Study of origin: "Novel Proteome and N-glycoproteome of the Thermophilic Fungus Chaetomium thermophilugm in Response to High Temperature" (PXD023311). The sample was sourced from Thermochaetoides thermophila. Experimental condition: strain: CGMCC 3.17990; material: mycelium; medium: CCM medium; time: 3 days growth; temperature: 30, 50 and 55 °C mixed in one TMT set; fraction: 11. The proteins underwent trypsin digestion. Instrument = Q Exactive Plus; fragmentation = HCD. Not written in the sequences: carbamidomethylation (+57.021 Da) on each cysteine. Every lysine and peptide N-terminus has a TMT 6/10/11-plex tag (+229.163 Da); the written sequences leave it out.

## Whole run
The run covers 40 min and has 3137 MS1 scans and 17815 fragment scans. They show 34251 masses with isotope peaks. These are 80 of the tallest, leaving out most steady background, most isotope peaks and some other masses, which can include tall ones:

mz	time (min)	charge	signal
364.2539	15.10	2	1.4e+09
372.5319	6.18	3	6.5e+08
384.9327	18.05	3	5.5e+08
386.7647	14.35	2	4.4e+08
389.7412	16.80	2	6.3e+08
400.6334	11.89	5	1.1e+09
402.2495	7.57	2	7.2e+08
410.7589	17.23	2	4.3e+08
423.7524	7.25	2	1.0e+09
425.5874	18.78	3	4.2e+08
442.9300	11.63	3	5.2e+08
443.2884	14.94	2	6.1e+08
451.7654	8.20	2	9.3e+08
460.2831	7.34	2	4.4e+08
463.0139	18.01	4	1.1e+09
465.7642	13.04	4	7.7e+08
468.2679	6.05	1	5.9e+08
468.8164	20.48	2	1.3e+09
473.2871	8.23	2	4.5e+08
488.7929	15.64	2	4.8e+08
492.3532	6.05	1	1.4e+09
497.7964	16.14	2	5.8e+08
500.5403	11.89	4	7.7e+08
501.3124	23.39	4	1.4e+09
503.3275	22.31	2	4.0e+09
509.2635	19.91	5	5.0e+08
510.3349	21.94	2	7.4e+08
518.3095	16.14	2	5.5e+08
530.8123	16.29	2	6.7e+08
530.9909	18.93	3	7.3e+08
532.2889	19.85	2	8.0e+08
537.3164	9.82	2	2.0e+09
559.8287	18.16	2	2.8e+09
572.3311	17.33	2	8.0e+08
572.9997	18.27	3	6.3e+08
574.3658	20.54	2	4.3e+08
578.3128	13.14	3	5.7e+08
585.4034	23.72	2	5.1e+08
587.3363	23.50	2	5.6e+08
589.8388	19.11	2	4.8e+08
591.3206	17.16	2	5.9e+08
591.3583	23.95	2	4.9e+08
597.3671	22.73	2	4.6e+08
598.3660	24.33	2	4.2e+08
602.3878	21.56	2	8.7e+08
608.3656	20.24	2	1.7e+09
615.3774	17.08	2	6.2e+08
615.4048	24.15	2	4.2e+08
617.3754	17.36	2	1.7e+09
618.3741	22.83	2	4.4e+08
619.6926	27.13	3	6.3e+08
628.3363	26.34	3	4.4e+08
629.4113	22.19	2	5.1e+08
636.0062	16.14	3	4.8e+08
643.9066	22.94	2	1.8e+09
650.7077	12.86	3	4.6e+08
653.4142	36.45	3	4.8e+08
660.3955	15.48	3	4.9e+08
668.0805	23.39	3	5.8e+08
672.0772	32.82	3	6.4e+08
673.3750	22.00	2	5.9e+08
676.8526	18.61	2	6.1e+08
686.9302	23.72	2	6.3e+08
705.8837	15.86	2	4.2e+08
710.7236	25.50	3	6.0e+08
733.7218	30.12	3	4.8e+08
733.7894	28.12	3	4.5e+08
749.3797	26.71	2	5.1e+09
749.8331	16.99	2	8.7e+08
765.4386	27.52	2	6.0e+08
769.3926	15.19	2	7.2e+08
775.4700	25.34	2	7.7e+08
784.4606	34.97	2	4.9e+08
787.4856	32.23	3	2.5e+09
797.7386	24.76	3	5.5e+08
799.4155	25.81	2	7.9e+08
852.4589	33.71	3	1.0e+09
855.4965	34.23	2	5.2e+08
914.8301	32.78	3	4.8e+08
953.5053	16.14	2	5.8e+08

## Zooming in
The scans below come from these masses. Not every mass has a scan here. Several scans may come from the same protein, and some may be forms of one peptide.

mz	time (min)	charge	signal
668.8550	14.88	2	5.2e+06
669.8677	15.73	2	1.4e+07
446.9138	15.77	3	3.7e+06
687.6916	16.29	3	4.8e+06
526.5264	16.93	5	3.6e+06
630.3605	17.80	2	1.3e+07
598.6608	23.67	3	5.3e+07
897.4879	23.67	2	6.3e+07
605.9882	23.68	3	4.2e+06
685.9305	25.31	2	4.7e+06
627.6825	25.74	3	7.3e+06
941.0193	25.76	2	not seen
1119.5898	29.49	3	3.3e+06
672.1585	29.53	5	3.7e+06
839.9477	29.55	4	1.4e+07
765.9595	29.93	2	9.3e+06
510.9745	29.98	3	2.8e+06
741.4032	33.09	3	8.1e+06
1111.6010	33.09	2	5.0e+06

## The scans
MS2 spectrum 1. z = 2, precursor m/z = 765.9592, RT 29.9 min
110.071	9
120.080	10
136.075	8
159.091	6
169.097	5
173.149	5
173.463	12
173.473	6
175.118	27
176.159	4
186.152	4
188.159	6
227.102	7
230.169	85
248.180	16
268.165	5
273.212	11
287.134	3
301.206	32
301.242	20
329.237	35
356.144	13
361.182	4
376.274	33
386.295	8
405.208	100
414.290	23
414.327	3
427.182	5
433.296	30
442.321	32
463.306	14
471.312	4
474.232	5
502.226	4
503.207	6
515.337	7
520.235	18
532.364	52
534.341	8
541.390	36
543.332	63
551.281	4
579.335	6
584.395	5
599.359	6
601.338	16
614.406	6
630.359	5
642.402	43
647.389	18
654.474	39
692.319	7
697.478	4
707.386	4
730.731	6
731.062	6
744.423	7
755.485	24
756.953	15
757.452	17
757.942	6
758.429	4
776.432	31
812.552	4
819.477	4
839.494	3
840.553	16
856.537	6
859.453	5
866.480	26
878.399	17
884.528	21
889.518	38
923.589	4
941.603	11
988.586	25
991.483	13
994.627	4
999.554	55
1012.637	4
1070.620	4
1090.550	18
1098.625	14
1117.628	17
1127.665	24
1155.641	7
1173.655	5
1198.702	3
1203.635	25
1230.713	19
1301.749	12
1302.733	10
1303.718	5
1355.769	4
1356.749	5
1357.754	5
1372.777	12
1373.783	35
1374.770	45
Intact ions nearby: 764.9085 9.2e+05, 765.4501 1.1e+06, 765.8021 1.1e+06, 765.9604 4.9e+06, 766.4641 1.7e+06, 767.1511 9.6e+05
Putative peptide: ALEVLEDVGK (prob. 0.99)
Fragment assignments:
y1	376.274
y2	433.296
y3	532.364
y4	647.389
y5	776.432
y6	889.518
y7	988.586
y8	1117.628
y9	1230.713
b1	301.206
b2	414.290
b3	543.332
b4	642.402
b5	755.485
b6	884.528
b7	999.554
b8	1098.625
b9	1155.641
y4-NH3	630.359
y5-H2O	758.429
a1	273.212
a2	386.295
a3	515.337
a4	614.406
a6	856.537
a8	1070.620
precursor-H2O 2+	756.953
precursor-NH3 2+	757.452
intact tag	230.169
Further peaks fit a co-eluting peptide: VIVLWTANTER (2+), giving y1 175.118, y3 405.208, b2 442.321, b3 541.390, b4 654.474, b5 840.553, b6 941.603, b7 1012.637

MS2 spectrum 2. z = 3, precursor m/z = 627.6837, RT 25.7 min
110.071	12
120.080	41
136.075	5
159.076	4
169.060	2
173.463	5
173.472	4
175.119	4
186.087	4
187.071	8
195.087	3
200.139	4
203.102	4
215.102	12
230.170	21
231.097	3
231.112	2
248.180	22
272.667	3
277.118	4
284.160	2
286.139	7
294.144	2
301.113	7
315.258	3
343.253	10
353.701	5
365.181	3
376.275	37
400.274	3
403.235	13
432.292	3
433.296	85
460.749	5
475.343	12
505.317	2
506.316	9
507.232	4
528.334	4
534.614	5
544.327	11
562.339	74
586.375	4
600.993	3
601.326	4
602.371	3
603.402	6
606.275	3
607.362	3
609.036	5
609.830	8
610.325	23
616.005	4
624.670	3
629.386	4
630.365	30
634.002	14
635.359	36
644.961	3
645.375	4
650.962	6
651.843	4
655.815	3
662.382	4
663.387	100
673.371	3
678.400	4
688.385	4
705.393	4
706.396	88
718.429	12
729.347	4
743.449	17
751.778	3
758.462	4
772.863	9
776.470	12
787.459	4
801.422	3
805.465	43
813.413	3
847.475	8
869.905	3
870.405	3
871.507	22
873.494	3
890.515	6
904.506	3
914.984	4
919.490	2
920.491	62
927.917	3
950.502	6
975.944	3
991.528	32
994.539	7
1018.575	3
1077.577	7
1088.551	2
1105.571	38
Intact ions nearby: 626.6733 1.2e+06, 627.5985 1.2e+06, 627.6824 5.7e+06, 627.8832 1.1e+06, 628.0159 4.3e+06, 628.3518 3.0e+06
Putative peptide: IYEAVDANLTEGK (prob. 0.99)
Fragment assignments:
y1	376.275
y2	433.296
y3	562.339
y4	663.387
y5	776.470
y6	890.515
b1	343.253
b2	506.316
b3	635.359
b4	706.396
b5	805.465
b6	920.491
b7	991.528
b8	1105.571
y3-H2O	544.327
y3-H2O 2+	272.667
y4-H2O	645.375
y5-H2O	758.462
y6-NH3	873.494
b4-H2O	688.385
b5-H2O	787.459
b8-NH3	1088.551
a1	315.258
a3	607.362
a4	678.400
a8	1077.577
int. DA-CO	159.076
int. AN	186.087
int. DA	187.071
int. TE-CO	203.102
int. VD	215.102
int. TE	231.097
int. AVD	286.139
int. DAN	301.113
immonium Y	136.075
intact tag	230.170

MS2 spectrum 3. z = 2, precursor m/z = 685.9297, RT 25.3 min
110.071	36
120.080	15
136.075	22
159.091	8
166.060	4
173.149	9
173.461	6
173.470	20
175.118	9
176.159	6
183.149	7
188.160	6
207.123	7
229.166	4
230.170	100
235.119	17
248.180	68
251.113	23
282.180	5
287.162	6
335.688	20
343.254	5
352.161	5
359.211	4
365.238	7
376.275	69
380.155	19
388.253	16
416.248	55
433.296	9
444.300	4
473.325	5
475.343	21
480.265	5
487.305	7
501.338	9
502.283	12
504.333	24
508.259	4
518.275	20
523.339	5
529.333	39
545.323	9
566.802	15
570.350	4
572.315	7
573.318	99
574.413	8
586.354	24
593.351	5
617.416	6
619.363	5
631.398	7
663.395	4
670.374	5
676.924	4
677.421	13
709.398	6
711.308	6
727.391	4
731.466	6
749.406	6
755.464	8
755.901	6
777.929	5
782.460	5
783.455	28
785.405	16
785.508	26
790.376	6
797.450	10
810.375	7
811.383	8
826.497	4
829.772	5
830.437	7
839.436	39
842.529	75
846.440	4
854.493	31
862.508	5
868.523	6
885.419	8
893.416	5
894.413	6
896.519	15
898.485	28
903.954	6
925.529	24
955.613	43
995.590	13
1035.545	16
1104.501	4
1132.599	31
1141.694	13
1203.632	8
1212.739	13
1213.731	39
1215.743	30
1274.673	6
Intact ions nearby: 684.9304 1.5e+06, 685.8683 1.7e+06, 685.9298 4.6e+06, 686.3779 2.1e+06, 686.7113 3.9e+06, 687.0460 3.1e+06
Putative peptide: WIGPNVVK (prob. 0.99)
Fragment assignments:
y1	376.275
y2	475.343
y3	574.413
y5	785.508
y6	842.529
y7	955.613
b1	416.248
b2	529.333
b3	586.354
b5	797.450
b6	896.519
b7	995.590
a1	388.253
a2	501.338
a6	868.523
precursor-H2O 2+	676.924
precursor-NH3 2+	677.421
immonium W	159.091
intact tag	230.170

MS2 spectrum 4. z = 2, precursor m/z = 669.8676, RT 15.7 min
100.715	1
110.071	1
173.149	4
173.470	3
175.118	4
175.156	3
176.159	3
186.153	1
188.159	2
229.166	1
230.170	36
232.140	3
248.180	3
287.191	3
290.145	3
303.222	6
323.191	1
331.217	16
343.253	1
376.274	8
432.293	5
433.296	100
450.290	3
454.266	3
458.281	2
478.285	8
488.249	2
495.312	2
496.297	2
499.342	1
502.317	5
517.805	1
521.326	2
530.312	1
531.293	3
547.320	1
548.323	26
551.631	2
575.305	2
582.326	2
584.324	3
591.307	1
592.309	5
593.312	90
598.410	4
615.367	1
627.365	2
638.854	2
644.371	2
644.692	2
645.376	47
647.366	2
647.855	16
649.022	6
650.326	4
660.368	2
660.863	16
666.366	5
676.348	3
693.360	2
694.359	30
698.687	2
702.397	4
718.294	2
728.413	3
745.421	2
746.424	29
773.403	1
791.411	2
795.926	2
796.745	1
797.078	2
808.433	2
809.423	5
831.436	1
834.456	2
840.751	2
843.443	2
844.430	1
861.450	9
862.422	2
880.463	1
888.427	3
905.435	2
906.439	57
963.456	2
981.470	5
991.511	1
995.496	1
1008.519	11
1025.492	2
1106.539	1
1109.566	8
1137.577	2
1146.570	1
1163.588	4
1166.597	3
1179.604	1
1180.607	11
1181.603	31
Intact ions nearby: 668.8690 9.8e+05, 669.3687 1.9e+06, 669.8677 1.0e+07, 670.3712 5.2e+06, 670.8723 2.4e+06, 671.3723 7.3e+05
Putative peptide: TFDTPN[Deamidated]GK (prob. 0.99)
Fragment assignments:
y1	376.274
y2	433.296
y3	548.323
y4	645.376
y4 2+	323.191
y5	746.424
y6	861.450
y7	1008.519
b1	331.217
b2	478.285
b3	593.312
b4	694.359
b5	791.411
b6	906.439
b7	963.456
y3-H2O	530.312
y3-NH3	531.293
y4-H2O	627.365
y5-H2O	728.413
y6-H2O	843.443
y6-NH3	844.430
b3-H2O	575.305
b4-H2O	676.348
b5-H2O	773.403
b6-H2O	888.427
a1	303.222
a2	450.290
a4	666.366
precursor-H2O 2+	660.863
intact tag	230.170

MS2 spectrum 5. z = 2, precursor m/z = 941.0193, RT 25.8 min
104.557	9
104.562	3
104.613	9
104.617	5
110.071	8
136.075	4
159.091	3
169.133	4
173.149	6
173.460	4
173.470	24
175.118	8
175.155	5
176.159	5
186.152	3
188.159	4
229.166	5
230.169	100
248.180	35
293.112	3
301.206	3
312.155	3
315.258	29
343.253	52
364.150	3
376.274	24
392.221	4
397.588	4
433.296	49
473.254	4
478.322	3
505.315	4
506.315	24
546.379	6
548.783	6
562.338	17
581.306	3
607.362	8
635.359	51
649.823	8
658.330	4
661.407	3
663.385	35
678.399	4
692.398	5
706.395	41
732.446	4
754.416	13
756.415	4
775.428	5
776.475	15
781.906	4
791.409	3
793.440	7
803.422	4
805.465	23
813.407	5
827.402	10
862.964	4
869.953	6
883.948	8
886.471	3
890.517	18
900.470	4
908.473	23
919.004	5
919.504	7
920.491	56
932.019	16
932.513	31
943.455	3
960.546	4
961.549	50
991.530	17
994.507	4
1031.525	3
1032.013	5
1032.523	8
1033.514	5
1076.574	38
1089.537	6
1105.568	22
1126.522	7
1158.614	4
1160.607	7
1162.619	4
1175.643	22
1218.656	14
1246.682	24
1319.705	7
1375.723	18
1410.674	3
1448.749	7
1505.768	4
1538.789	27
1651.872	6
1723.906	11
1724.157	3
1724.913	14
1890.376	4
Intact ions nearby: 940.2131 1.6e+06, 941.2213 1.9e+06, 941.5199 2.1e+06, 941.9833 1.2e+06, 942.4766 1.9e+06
Same neutral mass as scan 2, at another charge and at about the same time. Shared peaks include scan 2's b7, b8, y1, y2, y3, y4, y5 and y6.
Putative peptide: IYEAVDANLTEGK (prob. 0.99)
Fragment assignments:
y1	376.274
y2	433.296
y3	562.338
y4	663.385
y5	776.475
y6	890.517
y7	961.549
y8	1076.574
y9	1175.643
y10	1246.682
y11	1375.723
y12	1538.789
b1	343.253
b2	506.315
b3	635.359
b4	706.395
b5	805.465
b6	920.491
b7	991.530
b8	1105.568
b9	1218.656
b10	1319.705
b11	1448.749
b12	1505.768
y9-NH3	1158.614
a1	315.258
a2	478.322
a3	607.362
a4	678.399
precursor-H2O 2+	932.019
precursor-NH3 2+	932.513
int. YE	293.112
int. YEA	364.150
immonium Y	136.075
intact tag	230.169

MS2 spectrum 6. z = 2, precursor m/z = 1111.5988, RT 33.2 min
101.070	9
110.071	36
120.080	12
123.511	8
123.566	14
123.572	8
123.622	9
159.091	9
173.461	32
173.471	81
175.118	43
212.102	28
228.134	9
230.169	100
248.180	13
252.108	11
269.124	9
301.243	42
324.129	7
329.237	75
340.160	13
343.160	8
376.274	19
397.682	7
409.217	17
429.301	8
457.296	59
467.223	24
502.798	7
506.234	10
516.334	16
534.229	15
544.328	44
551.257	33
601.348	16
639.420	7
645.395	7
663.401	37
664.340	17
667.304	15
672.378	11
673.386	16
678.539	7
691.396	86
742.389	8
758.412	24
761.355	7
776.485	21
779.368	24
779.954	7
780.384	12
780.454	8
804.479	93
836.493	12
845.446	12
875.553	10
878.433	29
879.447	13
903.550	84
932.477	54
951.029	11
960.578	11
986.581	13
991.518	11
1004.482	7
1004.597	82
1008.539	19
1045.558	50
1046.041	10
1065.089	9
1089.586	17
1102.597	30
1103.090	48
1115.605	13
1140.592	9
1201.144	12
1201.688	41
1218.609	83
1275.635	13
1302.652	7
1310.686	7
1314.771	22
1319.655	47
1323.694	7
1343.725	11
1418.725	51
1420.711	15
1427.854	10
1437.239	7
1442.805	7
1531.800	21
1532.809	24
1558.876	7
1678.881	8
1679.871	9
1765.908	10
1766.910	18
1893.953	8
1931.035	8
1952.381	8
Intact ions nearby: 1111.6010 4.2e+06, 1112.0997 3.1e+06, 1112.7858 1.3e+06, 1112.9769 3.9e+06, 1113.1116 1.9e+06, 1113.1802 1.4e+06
Putative peptide: VQSFIVTPNQVLAEYER (prob. 0.99)
Fragment assignments:
y1	175.118
y3	467.223
y5	667.304
y6	780.384
y7	879.447
y10	1218.609
y11	1319.655
y12	1418.725
y13	1531.800
y14	1678.881
y15	1765.908
y16	1893.953
b1	329.237
b2	457.296
b3	544.328
b4	691.396
b5	804.479
b6	903.550
b7	1004.597
b11	1442.805
b4-H2O	673.386
b7-H2O	986.581
a1	301.243
a2	429.301
a3	516.334
a4	663.401
a5	776.485
a6	875.553
precursor-H2O 2+	1102.597
precursor-NH3 2+	1103.090
int. PN	212.102
int. QV	228.134
int. PNQ	340.160
immonium Q	101.070
immonium F	120.080
intact tag	230.169
y13 M+1	1532.809
y14 M+1	1679.871
y15 M+1	1766.910

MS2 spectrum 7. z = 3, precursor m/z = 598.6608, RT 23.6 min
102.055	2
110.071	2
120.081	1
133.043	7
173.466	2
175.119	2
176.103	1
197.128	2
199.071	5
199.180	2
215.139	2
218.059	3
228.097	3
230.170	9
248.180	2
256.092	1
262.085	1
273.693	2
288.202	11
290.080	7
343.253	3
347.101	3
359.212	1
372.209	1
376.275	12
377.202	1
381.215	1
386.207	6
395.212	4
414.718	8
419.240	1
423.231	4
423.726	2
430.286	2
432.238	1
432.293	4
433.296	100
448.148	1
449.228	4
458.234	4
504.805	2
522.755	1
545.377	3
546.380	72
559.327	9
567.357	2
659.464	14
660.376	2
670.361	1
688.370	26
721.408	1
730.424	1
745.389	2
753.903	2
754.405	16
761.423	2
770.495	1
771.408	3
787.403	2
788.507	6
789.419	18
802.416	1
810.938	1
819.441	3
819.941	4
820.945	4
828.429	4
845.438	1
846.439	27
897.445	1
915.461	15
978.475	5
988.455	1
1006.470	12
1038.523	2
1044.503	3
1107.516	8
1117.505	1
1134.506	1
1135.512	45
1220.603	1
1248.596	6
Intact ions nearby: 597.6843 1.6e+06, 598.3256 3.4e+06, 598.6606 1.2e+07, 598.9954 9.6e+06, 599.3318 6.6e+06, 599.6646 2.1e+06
Putative peptide: LSEETGCEILGK (prob. 0.99)
Fragment assignments:
y1	376.275
y2	433.296
y3	546.380
y3 2+	273.693
y4	659.464
y5	788.507
b1	343.253
b2	430.286
b3	559.327
b4	688.370
b5	789.419
b6	846.439
b7	1006.470
b8	1135.512
b9	1248.596
y5-H2O	770.495
b4-H2O	670.361
b5-H2O	771.408
b6-H2O	828.429
b7-H2O	988.455
b8-H2O	1117.505
a4	660.376
a5	761.423
a7	978.475
a8	1107.516
a9	1220.603
int. GC	218.059
int. CE-CO	262.085
int. CE	290.080
int. GCE	347.101
int. ETGC	448.148
immonium E	102.055
immonium C(cam)	133.043
intact tag	230.170

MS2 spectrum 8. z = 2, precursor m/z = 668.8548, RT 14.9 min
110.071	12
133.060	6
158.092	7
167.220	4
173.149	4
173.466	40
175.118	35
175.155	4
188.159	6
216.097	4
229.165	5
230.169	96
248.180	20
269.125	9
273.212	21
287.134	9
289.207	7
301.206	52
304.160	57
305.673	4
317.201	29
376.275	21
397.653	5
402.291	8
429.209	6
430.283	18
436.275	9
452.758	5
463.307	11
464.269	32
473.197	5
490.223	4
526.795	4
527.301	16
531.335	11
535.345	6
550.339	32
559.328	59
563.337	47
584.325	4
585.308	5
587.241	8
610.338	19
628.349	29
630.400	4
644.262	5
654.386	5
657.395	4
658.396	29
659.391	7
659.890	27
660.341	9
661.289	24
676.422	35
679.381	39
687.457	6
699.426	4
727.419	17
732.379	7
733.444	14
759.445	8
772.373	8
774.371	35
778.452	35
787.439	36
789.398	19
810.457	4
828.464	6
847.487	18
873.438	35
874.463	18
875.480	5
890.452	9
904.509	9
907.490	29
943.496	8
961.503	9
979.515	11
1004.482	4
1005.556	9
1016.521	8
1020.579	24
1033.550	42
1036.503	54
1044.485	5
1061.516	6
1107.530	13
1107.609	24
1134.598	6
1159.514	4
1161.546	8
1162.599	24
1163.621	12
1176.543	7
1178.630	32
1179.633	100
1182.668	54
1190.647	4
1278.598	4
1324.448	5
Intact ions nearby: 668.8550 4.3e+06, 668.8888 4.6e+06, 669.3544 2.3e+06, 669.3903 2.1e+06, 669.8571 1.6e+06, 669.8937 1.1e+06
Putative peptide: AYVIGNGEER (prob. 0.99)
Fragment assignments:
y1	175.118
y2	304.160
y4	490.223
y6	661.289
y7	774.371
y8	873.438
y9	1036.503
b1	301.206
b2	464.269
b3	563.337
b4	676.422
b5	733.444
b6	847.487
b7	904.509
b8	1033.550
b9	1162.599
y1-NH3	158.092
y2-NH3	287.134
y4-NH3	473.197
y5-NH3	587.241
y6-NH3	644.262
b8-NH3	1016.521
a1	273.212
a2	436.275
a3	535.345
a8	1005.556
a9	1134.598
precursor-NH3 2+	660.341
intact tag	230.169
Further peaks fit a co-eluting peptide: SLEVESSK (2+), giving y1 376.275, b2 430.283, y2 463.307, y3 550.339, b3 559.328, b4 658.396, y4 679.381, y5 778.452, b5 787.439, y6 907.490, b7 961.503, y7 1020.579

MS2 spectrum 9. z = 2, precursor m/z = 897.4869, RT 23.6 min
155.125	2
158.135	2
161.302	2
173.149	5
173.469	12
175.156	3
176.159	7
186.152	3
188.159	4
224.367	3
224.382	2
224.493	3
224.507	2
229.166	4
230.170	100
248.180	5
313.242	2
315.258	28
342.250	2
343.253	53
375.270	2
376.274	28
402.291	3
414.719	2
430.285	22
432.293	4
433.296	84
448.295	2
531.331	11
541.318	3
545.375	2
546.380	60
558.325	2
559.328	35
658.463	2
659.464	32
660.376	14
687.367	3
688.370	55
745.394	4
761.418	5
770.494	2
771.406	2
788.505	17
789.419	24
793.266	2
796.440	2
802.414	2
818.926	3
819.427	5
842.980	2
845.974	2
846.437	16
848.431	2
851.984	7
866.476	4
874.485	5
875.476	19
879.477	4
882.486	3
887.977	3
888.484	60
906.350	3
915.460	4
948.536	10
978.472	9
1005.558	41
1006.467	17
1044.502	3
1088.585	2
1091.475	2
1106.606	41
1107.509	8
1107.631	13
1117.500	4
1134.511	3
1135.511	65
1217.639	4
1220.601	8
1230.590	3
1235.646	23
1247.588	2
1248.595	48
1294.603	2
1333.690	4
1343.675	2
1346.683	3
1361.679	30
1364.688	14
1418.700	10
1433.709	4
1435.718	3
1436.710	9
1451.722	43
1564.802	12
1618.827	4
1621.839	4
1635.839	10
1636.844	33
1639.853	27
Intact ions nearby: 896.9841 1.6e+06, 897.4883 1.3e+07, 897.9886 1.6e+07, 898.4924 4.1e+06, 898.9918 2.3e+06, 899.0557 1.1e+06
The same neutral mass as scan 7, in a different charge state and at about the same time. Shared peaks include scan 7's b7, b8, b9, y1, y2, y3, y4 and y5.
Putative peptide: LSEETGCEILGK (prob. 0.99)
Fragment assignments:
y1	376.274
y2	433.296
y3	546.380
y4	659.464
y5	788.505
y6	948.536
y7	1005.558
y8	1106.606
y9	1235.646
y10	1364.688
y11	1451.722
b1	343.253
b2	430.285
b3	559.328
b4	688.370
b5	789.419
b6	846.437
b7	1006.467
b8	1135.511
b9	1248.595
b10	1361.679
b11	1418.700
y5-H2O	770.494
y8-H2O	1088.585
y9-H2O	1217.639
y10-H2O	1346.683
y11-H2O	1433.709
b3-H2O	541.318
b5-H2O	771.406
b8-H2O	1117.500
b9-H2O	1230.590
b10-H2O	1343.675
a1	315.258
a2	402.291
a3	531.331
a4	660.376
a5	761.418
a7	978.472
a8	1107.509
a9	1220.601
a10	1333.690
precursor-H2O 2+	888.484
intact tag	230.170

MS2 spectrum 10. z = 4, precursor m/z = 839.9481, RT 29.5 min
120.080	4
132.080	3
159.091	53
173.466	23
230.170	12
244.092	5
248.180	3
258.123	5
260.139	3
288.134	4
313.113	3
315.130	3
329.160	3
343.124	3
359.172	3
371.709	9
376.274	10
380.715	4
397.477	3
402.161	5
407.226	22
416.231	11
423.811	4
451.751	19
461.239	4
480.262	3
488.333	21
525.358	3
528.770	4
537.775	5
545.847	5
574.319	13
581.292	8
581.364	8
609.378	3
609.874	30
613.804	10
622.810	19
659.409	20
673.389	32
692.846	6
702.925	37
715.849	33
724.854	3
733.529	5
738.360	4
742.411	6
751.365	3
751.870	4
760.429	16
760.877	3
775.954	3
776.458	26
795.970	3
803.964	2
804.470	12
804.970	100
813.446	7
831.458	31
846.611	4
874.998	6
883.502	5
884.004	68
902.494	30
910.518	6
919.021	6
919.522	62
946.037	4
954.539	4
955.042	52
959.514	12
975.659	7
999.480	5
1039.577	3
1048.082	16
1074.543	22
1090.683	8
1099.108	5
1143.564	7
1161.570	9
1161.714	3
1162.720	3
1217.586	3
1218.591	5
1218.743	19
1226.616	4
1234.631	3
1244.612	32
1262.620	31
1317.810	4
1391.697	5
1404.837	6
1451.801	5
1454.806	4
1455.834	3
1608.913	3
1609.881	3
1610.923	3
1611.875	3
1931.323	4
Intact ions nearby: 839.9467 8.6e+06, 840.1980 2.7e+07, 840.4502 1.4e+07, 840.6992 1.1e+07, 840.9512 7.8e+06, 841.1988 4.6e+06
Putative peptide: ACIVSAAGDSTWAASAGFSVGADELKK (prob. 0.99)
Fragment assignments:
y1	376.274
y2	733.529
y3	846.611
y3 2+	423.811
y4	975.659
y4 2+	488.333
y5	1090.683
y5 2+	545.847
y6	1161.714
y6 2+	581.364
y7	1218.743
y7 2+	609.874
y8	1317.810
y8 2+	659.409
y9	1404.837
y9 2+	702.925
y10 2+	776.458
y11 2+	804.970
y13 2+	884.004
y14 2+	919.522
y15 2+	955.042
y16 2+	1048.082
b2	461.239
b3	574.319
b4	673.389
b6	831.458
b7	902.494
b8	959.514
b9	1074.543
b10	1161.570
b11	1262.620
y11-H2O 2+	795.970
y13-H2O 2+	874.998
y14-H2O 2+	910.518
y15-H2O 2+	946.037
y16-NH3 2+	1039.577
b5-H2O	742.411
b6-H2O	813.446
b10-H2O	1143.564
b11-H2O	1244.612
a11	1234.631
int. AGD	244.092
int. WA	258.123
int. TW-CO	260.139
int. TW	288.134
int. AAGD	315.130
int. WAA	329.160
int. TWA	359.172
immonium F	120.080
immonium W	159.091
intact tag	230.170
y6 M+1	1162.720

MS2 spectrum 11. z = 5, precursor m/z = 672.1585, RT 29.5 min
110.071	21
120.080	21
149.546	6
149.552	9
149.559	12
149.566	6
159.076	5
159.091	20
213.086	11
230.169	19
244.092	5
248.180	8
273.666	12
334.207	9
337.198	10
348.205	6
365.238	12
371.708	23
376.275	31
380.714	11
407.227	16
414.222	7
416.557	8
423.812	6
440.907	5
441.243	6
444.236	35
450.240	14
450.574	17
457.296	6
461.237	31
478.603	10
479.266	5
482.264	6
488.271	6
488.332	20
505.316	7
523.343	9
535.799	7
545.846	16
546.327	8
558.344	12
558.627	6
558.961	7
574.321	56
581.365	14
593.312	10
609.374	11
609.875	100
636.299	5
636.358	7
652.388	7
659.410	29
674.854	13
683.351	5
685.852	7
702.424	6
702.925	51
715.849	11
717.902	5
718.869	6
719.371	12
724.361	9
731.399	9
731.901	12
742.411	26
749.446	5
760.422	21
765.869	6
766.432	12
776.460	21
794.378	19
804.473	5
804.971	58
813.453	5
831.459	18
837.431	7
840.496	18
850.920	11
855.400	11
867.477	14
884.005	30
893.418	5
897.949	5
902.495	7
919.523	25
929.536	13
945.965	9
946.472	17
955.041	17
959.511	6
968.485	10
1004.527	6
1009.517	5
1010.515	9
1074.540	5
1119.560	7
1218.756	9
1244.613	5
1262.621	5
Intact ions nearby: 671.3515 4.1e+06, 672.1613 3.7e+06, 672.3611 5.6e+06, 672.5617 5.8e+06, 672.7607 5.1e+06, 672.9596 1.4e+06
Same neutral mass as scan 10, at another charge and at about the same time. The peaks in common include that scan's y7 2+, y8 2+, y9 2+, y10 2+, y11 2+, y13 2+, y14 2+ and y15 2+.
Putative peptide: ACIVSAAGDSTWAASAGFSVGADELKK (prob. 0.99)
Fragment assignments:
y1	376.275
y3 2+	423.812
y4 2+	488.332
y5 2+	545.846
y6 2+	581.365
y7 2+	609.875
y8 2+	659.410
y9 2+	702.925
y10 2+	776.460
y11 2+	804.971
y12 2+	840.496
y13 2+	884.005
y14 2+	919.523
y15 2+	955.041
b2	461.237
b3	574.321
b5	760.422
b6	831.459
b7	902.495
b8	959.511
b9	1074.540
b11	1262.621
b5-H2O	742.411
b6-H2O	813.453
b11-H2O	1244.613
a3	546.327
int. SA	159.076
int. AGD	244.092
immonium F	120.080
immonium W	159.091
intact tag	230.169

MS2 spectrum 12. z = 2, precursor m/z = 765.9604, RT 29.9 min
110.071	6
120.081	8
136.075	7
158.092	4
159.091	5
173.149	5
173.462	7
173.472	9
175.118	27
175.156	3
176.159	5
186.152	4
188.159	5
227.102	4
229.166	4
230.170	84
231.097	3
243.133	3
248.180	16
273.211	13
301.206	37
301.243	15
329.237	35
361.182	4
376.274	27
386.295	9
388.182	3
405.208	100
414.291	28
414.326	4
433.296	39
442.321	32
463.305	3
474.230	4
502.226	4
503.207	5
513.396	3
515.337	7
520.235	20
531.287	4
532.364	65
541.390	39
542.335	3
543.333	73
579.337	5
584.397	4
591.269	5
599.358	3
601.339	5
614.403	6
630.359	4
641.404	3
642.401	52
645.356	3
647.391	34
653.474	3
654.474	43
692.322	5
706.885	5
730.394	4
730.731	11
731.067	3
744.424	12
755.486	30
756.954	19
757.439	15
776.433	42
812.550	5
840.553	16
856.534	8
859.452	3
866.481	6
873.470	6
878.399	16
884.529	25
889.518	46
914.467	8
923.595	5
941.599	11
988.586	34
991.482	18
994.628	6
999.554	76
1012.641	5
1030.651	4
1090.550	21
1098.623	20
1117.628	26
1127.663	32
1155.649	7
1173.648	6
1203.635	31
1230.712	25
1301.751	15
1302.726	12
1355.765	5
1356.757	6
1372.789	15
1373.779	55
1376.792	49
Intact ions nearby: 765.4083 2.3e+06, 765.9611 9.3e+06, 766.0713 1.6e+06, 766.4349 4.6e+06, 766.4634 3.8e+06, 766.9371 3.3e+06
Same precursor as scan 1 and at about the same time. Shared peaks include scan 1's y2, y3, y4, y5, y6, y7, y8 and y9.
Putative peptide: ALEVLEDVGK (prob. 0.99)
Fragment assignments:
y1	376.274
y2	433.296
y3	532.364
y4	647.391
y5	776.433
y6	889.518
y7	988.586
y8	1117.628
y9	1230.712
b1	301.206
b2	414.291
b3	543.333
b4	642.401
b5	755.486
b6	884.529
b7	999.554
b8	1098.623
b9	1155.649
y4-NH3	630.359
a1	273.211
a2	386.295
a3	515.337
a4	614.403
a6	856.534
precursor-H2O 2+	756.954
precursor-NH3 2+	757.439
int. LE	243.133
intact tag	230.170
Further peaks fit a co-eluting peptide: VIVLWTANTER (2+), giving y1 175.118, y3 405.208, b2 442.321, b3 541.390, b4 654.474, b5 840.553, b6 941.599, b7 1012.641

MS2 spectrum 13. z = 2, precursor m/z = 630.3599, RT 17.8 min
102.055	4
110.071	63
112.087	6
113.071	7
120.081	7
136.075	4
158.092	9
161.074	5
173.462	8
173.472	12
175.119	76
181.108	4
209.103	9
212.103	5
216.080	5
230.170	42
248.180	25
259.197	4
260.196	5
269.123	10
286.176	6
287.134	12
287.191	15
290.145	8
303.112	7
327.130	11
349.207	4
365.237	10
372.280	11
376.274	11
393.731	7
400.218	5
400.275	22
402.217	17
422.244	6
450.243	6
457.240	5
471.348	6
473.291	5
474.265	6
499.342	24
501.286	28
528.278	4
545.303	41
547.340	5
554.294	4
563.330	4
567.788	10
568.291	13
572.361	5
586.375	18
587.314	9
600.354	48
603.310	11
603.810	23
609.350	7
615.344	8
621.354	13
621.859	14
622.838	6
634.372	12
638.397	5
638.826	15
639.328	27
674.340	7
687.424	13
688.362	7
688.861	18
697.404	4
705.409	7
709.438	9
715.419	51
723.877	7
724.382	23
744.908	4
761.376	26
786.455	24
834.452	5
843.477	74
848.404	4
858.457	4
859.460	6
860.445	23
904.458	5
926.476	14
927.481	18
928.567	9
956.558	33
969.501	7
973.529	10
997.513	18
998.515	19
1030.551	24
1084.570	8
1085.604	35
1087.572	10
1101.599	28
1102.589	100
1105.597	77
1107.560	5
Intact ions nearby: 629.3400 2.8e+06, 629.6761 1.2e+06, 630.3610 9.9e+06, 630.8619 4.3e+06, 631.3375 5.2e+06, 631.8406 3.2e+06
Putative peptide: GLVSEAGLER (prob. 0.99)
Fragment assignments:
y1	175.119
y4	474.265
y5	545.303
y6	674.340
y7	761.376
y8	860.445
y9	973.529
b1	287.191
b2	400.275
b3	499.342
b4	586.375
b5	715.419
b6	786.455
b7	843.477
b8	956.558
b9	1085.604
y1-NH3	158.092
y2-NH3	287.134
y3-NH3	400.218
y4-NH3	457.240
y5-NH3	528.278
b5-H2O	697.404
a1	259.197
a2	372.280
a3	471.348
a5	687.424
a8	928.567
precursor-H2O 2+	621.354
immonium E	102.055
immonium R-NH3	112.087
intact tag	230.170
precursor-H2O 2+ M+1	621.859

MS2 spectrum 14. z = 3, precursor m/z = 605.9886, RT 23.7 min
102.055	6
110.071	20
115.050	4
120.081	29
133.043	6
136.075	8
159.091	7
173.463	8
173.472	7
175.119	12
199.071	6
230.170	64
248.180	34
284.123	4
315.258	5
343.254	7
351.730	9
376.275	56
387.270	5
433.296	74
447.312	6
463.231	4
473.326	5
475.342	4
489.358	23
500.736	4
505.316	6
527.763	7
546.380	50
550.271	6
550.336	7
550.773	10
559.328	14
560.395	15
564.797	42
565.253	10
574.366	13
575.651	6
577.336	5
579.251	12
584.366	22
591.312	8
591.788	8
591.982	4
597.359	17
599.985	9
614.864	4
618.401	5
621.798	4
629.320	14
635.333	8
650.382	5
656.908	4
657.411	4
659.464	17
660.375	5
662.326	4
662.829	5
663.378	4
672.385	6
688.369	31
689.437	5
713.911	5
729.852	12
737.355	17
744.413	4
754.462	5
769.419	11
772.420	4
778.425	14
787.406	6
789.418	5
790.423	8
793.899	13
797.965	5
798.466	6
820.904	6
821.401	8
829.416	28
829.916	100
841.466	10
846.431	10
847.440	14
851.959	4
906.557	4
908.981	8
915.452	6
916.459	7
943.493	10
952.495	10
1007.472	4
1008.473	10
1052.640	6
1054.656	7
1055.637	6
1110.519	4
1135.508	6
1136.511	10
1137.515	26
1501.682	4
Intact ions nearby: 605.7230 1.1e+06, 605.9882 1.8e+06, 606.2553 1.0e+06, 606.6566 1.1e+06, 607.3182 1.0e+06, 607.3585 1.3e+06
Against scan 7, the neutral mass is about 21.98 Da heavier. Shared peaks include that scan's b3, b4, b5, b6, y1, y2, y3 and y4.
Putative peptide: LSEETGCEILGK, carrying a sodium ion in place of a proton (+21.982 Da) at an undetermined site (prob. 0.90)
Fragment assignments:
y1	376.275
y2	433.296
y3	546.380
y4	659.464
y8 2+	564.797
y9 2+	629.320
y11 2+	737.355
b1	343.254
b3	559.328
b4	688.369
b5	789.418
b6	846.431
a1	315.258
a4	660.375
precursor-H2O 3+	599.985
immonium E	102.055
immonium C(cam)	133.043
intact tag	230.170

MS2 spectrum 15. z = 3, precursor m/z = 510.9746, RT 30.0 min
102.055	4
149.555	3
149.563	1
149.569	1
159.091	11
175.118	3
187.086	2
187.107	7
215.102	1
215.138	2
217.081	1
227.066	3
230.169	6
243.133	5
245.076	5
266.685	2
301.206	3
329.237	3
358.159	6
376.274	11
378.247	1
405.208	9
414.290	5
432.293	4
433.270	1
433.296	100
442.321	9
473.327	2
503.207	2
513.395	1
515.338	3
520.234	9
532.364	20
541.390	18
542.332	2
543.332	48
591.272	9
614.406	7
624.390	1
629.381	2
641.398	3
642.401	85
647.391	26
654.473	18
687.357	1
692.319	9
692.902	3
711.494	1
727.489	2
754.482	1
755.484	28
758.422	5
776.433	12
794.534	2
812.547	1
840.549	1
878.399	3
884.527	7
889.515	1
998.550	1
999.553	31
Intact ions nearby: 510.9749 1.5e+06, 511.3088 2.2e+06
The same neutral mass as scan 1, at another charge and at about the same time. Shared peaks include scan 1's b6, b7, y1, y2, y3, y4, y5 and y6.
Putative peptide: ALEVLEDVGK (prob. 0.99)
Fragment assignments:
y1	376.274
y2	433.296
y3	532.364
y3 2+	266.685
y4	647.391
y5	776.433
y6	889.515
b1	301.206
b2	414.290
b3	543.332
b4	642.401
b5	755.484
b6	884.527
b7	999.553
y4-H2O	629.381
y5-H2O	758.422
b4-H2O	624.390
a3	515.338
a4	614.406
a5	727.489
int. DV-CO	187.107
int. DV	215.102
int. LE-CO	215.138
int. ED-CO	217.081
int. ED-H2O	227.066
int. LE	243.133
int. ED	245.076
int. LED	358.159
immonium E	102.055
intact tag	230.169

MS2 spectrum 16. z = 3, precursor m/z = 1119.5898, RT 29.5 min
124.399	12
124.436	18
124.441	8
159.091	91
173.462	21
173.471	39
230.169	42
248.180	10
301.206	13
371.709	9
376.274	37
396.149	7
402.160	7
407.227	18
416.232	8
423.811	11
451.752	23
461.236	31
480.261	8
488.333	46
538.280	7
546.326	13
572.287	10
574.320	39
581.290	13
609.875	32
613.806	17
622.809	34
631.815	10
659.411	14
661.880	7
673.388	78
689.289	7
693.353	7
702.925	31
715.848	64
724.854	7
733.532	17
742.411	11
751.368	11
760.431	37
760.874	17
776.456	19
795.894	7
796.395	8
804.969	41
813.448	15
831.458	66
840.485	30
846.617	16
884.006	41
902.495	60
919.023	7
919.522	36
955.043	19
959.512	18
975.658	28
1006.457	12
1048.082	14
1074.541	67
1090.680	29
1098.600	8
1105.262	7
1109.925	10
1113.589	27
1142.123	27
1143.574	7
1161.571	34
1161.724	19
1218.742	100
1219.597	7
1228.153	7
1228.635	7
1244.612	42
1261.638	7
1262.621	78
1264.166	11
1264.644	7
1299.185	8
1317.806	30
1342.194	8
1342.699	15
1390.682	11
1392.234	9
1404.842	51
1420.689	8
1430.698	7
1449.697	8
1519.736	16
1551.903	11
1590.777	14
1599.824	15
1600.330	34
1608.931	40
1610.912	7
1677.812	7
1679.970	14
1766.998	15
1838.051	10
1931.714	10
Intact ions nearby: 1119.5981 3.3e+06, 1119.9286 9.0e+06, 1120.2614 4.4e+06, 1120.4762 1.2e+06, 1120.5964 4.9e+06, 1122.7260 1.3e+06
Same neutral mass as scan 11, in a different charge state and at about the same time. The peaks in common include scan 11's y8 2+, y9 2+, y10 2+, y11 2+, y12 2+, y13 2+, y14 2+ and y15 2+.
Putative peptide: ACIVSAAGDSTWAASAGFSVGADELKK (prob. 0.99)
Fragment assignments:
y1	376.274
y2	733.532
y3	846.617
y3 2+	423.811
y4	975.658
y4 2+	488.333
y5	1090.680
y6	1161.724
y7	1218.742
y7 2+	609.875
y8	1317.806
y8 2+	659.411
y9	1404.842
y9 2+	702.925
y10	1551.903
y10 2+	776.456
y11	1608.931
y11 2+	804.969
y12	1679.970
y12 2+	840.485
y13	1766.998
y13 2+	884.006
y14	1838.051
y14 2+	919.522
y15 2+	955.043
y16 2+	1048.082
y17 2+	1098.600
y18 2+	1142.123
y20 2+	1228.153
y22 2+	1299.185
y23 2+	1342.699
y24 2+	1392.234
b1	301.206
b2	461.236
b3	574.320
b4	673.388
b6	831.458
b7	902.495
b8	959.512
b9	1074.541
b10	1161.571
b11	1262.621
b13	1519.736
b14	1590.777
b15	1677.812
b5-H2O	742.411
b6-H2O	813.448
b10-H2O	1143.574
b11-H2O	1244.612
b12-H2O	1430.698
a3	546.326
precursor-H2O 3+	1113.589
immonium W	159.091
intact tag	230.169

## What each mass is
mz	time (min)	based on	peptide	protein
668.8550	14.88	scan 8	AYVIGNGEER	Reductase-like protein (G0SAD6)
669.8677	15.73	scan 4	TFDTPN[Deamidated]GK	homoisocitrate dehydrogenase (G0SBX6)
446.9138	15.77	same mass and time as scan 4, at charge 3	TFDTPN[Deamidated]GK	homoisocitrate dehydrogenase (G0SBX6)
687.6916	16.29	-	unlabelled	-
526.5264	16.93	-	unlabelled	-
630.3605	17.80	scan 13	GLVSEAGLER	Mediator of RNA polymerase II transcription subunit 1 (G0SEC7)
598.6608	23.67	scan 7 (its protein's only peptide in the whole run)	LSEETGCEILGK	Cysteine synthase 1 (G0SHG2) (rests on one peptide)
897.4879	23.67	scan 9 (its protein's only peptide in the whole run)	LSEETGCEILGK	Cysteine synthase 1 (G0SHG2) (rests on one peptide)
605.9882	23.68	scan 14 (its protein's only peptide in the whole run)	LSEETGCEILGK with a sodium ion in place of a proton (+21.982 Da); the site is not settled	Cysteine synthase 1 (G0SHG2) (rests on one peptide)
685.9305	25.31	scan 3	WIGPNVVK	Mediator of RNA polymerase II transcription subunit 1 (G0SEC7)
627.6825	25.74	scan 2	IYEAVDANLTEGK	homoisocitrate dehydrogenase (G0SBX6)
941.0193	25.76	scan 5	IYEAVDANLTEGK	homoisocitrate dehydrogenase (G0SBX6)
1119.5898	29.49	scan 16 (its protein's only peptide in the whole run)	ACIVSAAGDSTWAASAGFSVGADELKK	Profilin (G0S593) (rests on one peptide)
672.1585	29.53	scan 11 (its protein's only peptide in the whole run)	ACIVSAAGDSTWAASAGFSVGADELKK	Profilin (G0S593) (rests on one peptide)
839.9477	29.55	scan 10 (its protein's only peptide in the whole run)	ACIVSAAGDSTWAASAGFSVGADELKK	Profilin (G0S593) (rests on one peptide)
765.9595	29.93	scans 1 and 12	ALEVLEDVGK	Mediator of RNA polymerase II transcription subunit 1 (G0SEC7)
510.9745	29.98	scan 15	ALEVLEDVGK	Mediator of RNA polymerase II transcription subunit 1 (G0SEC7)
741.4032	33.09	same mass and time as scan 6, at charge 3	VQSFIVTPNQVLAEYER	Reductase-like protein (G0SAD6)
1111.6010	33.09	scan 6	VQSFIVTPNQVLAEYER	Reductase-like protein (G0SAD6)

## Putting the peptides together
- Scans 1, 3, 12, 13 and 15: 3 peptides of Mediator of RNA polymerase II transcription subunit 1 (CTHT_0063280, G0SEC7, Chaetomium thermophilum). These scans cover residues 129-138, 355-362 and 717-726 of its 736 residues.
- Scans 2, 4 and 5: 2 peptides of homoisocitrate dehydrogenase (CTHT_0055150, G0SBX6, Chaetomium thermophilum). These scans cover residues 138-145 and 324-336 of its 359 residues.
- Scans 6 and 8: 2 peptides of Reductase-like protein (CTHT_0041900, G0SAD6, Chaetomium thermophilum). These scans cover residues 184-193 and 223-239 of its 321 residues.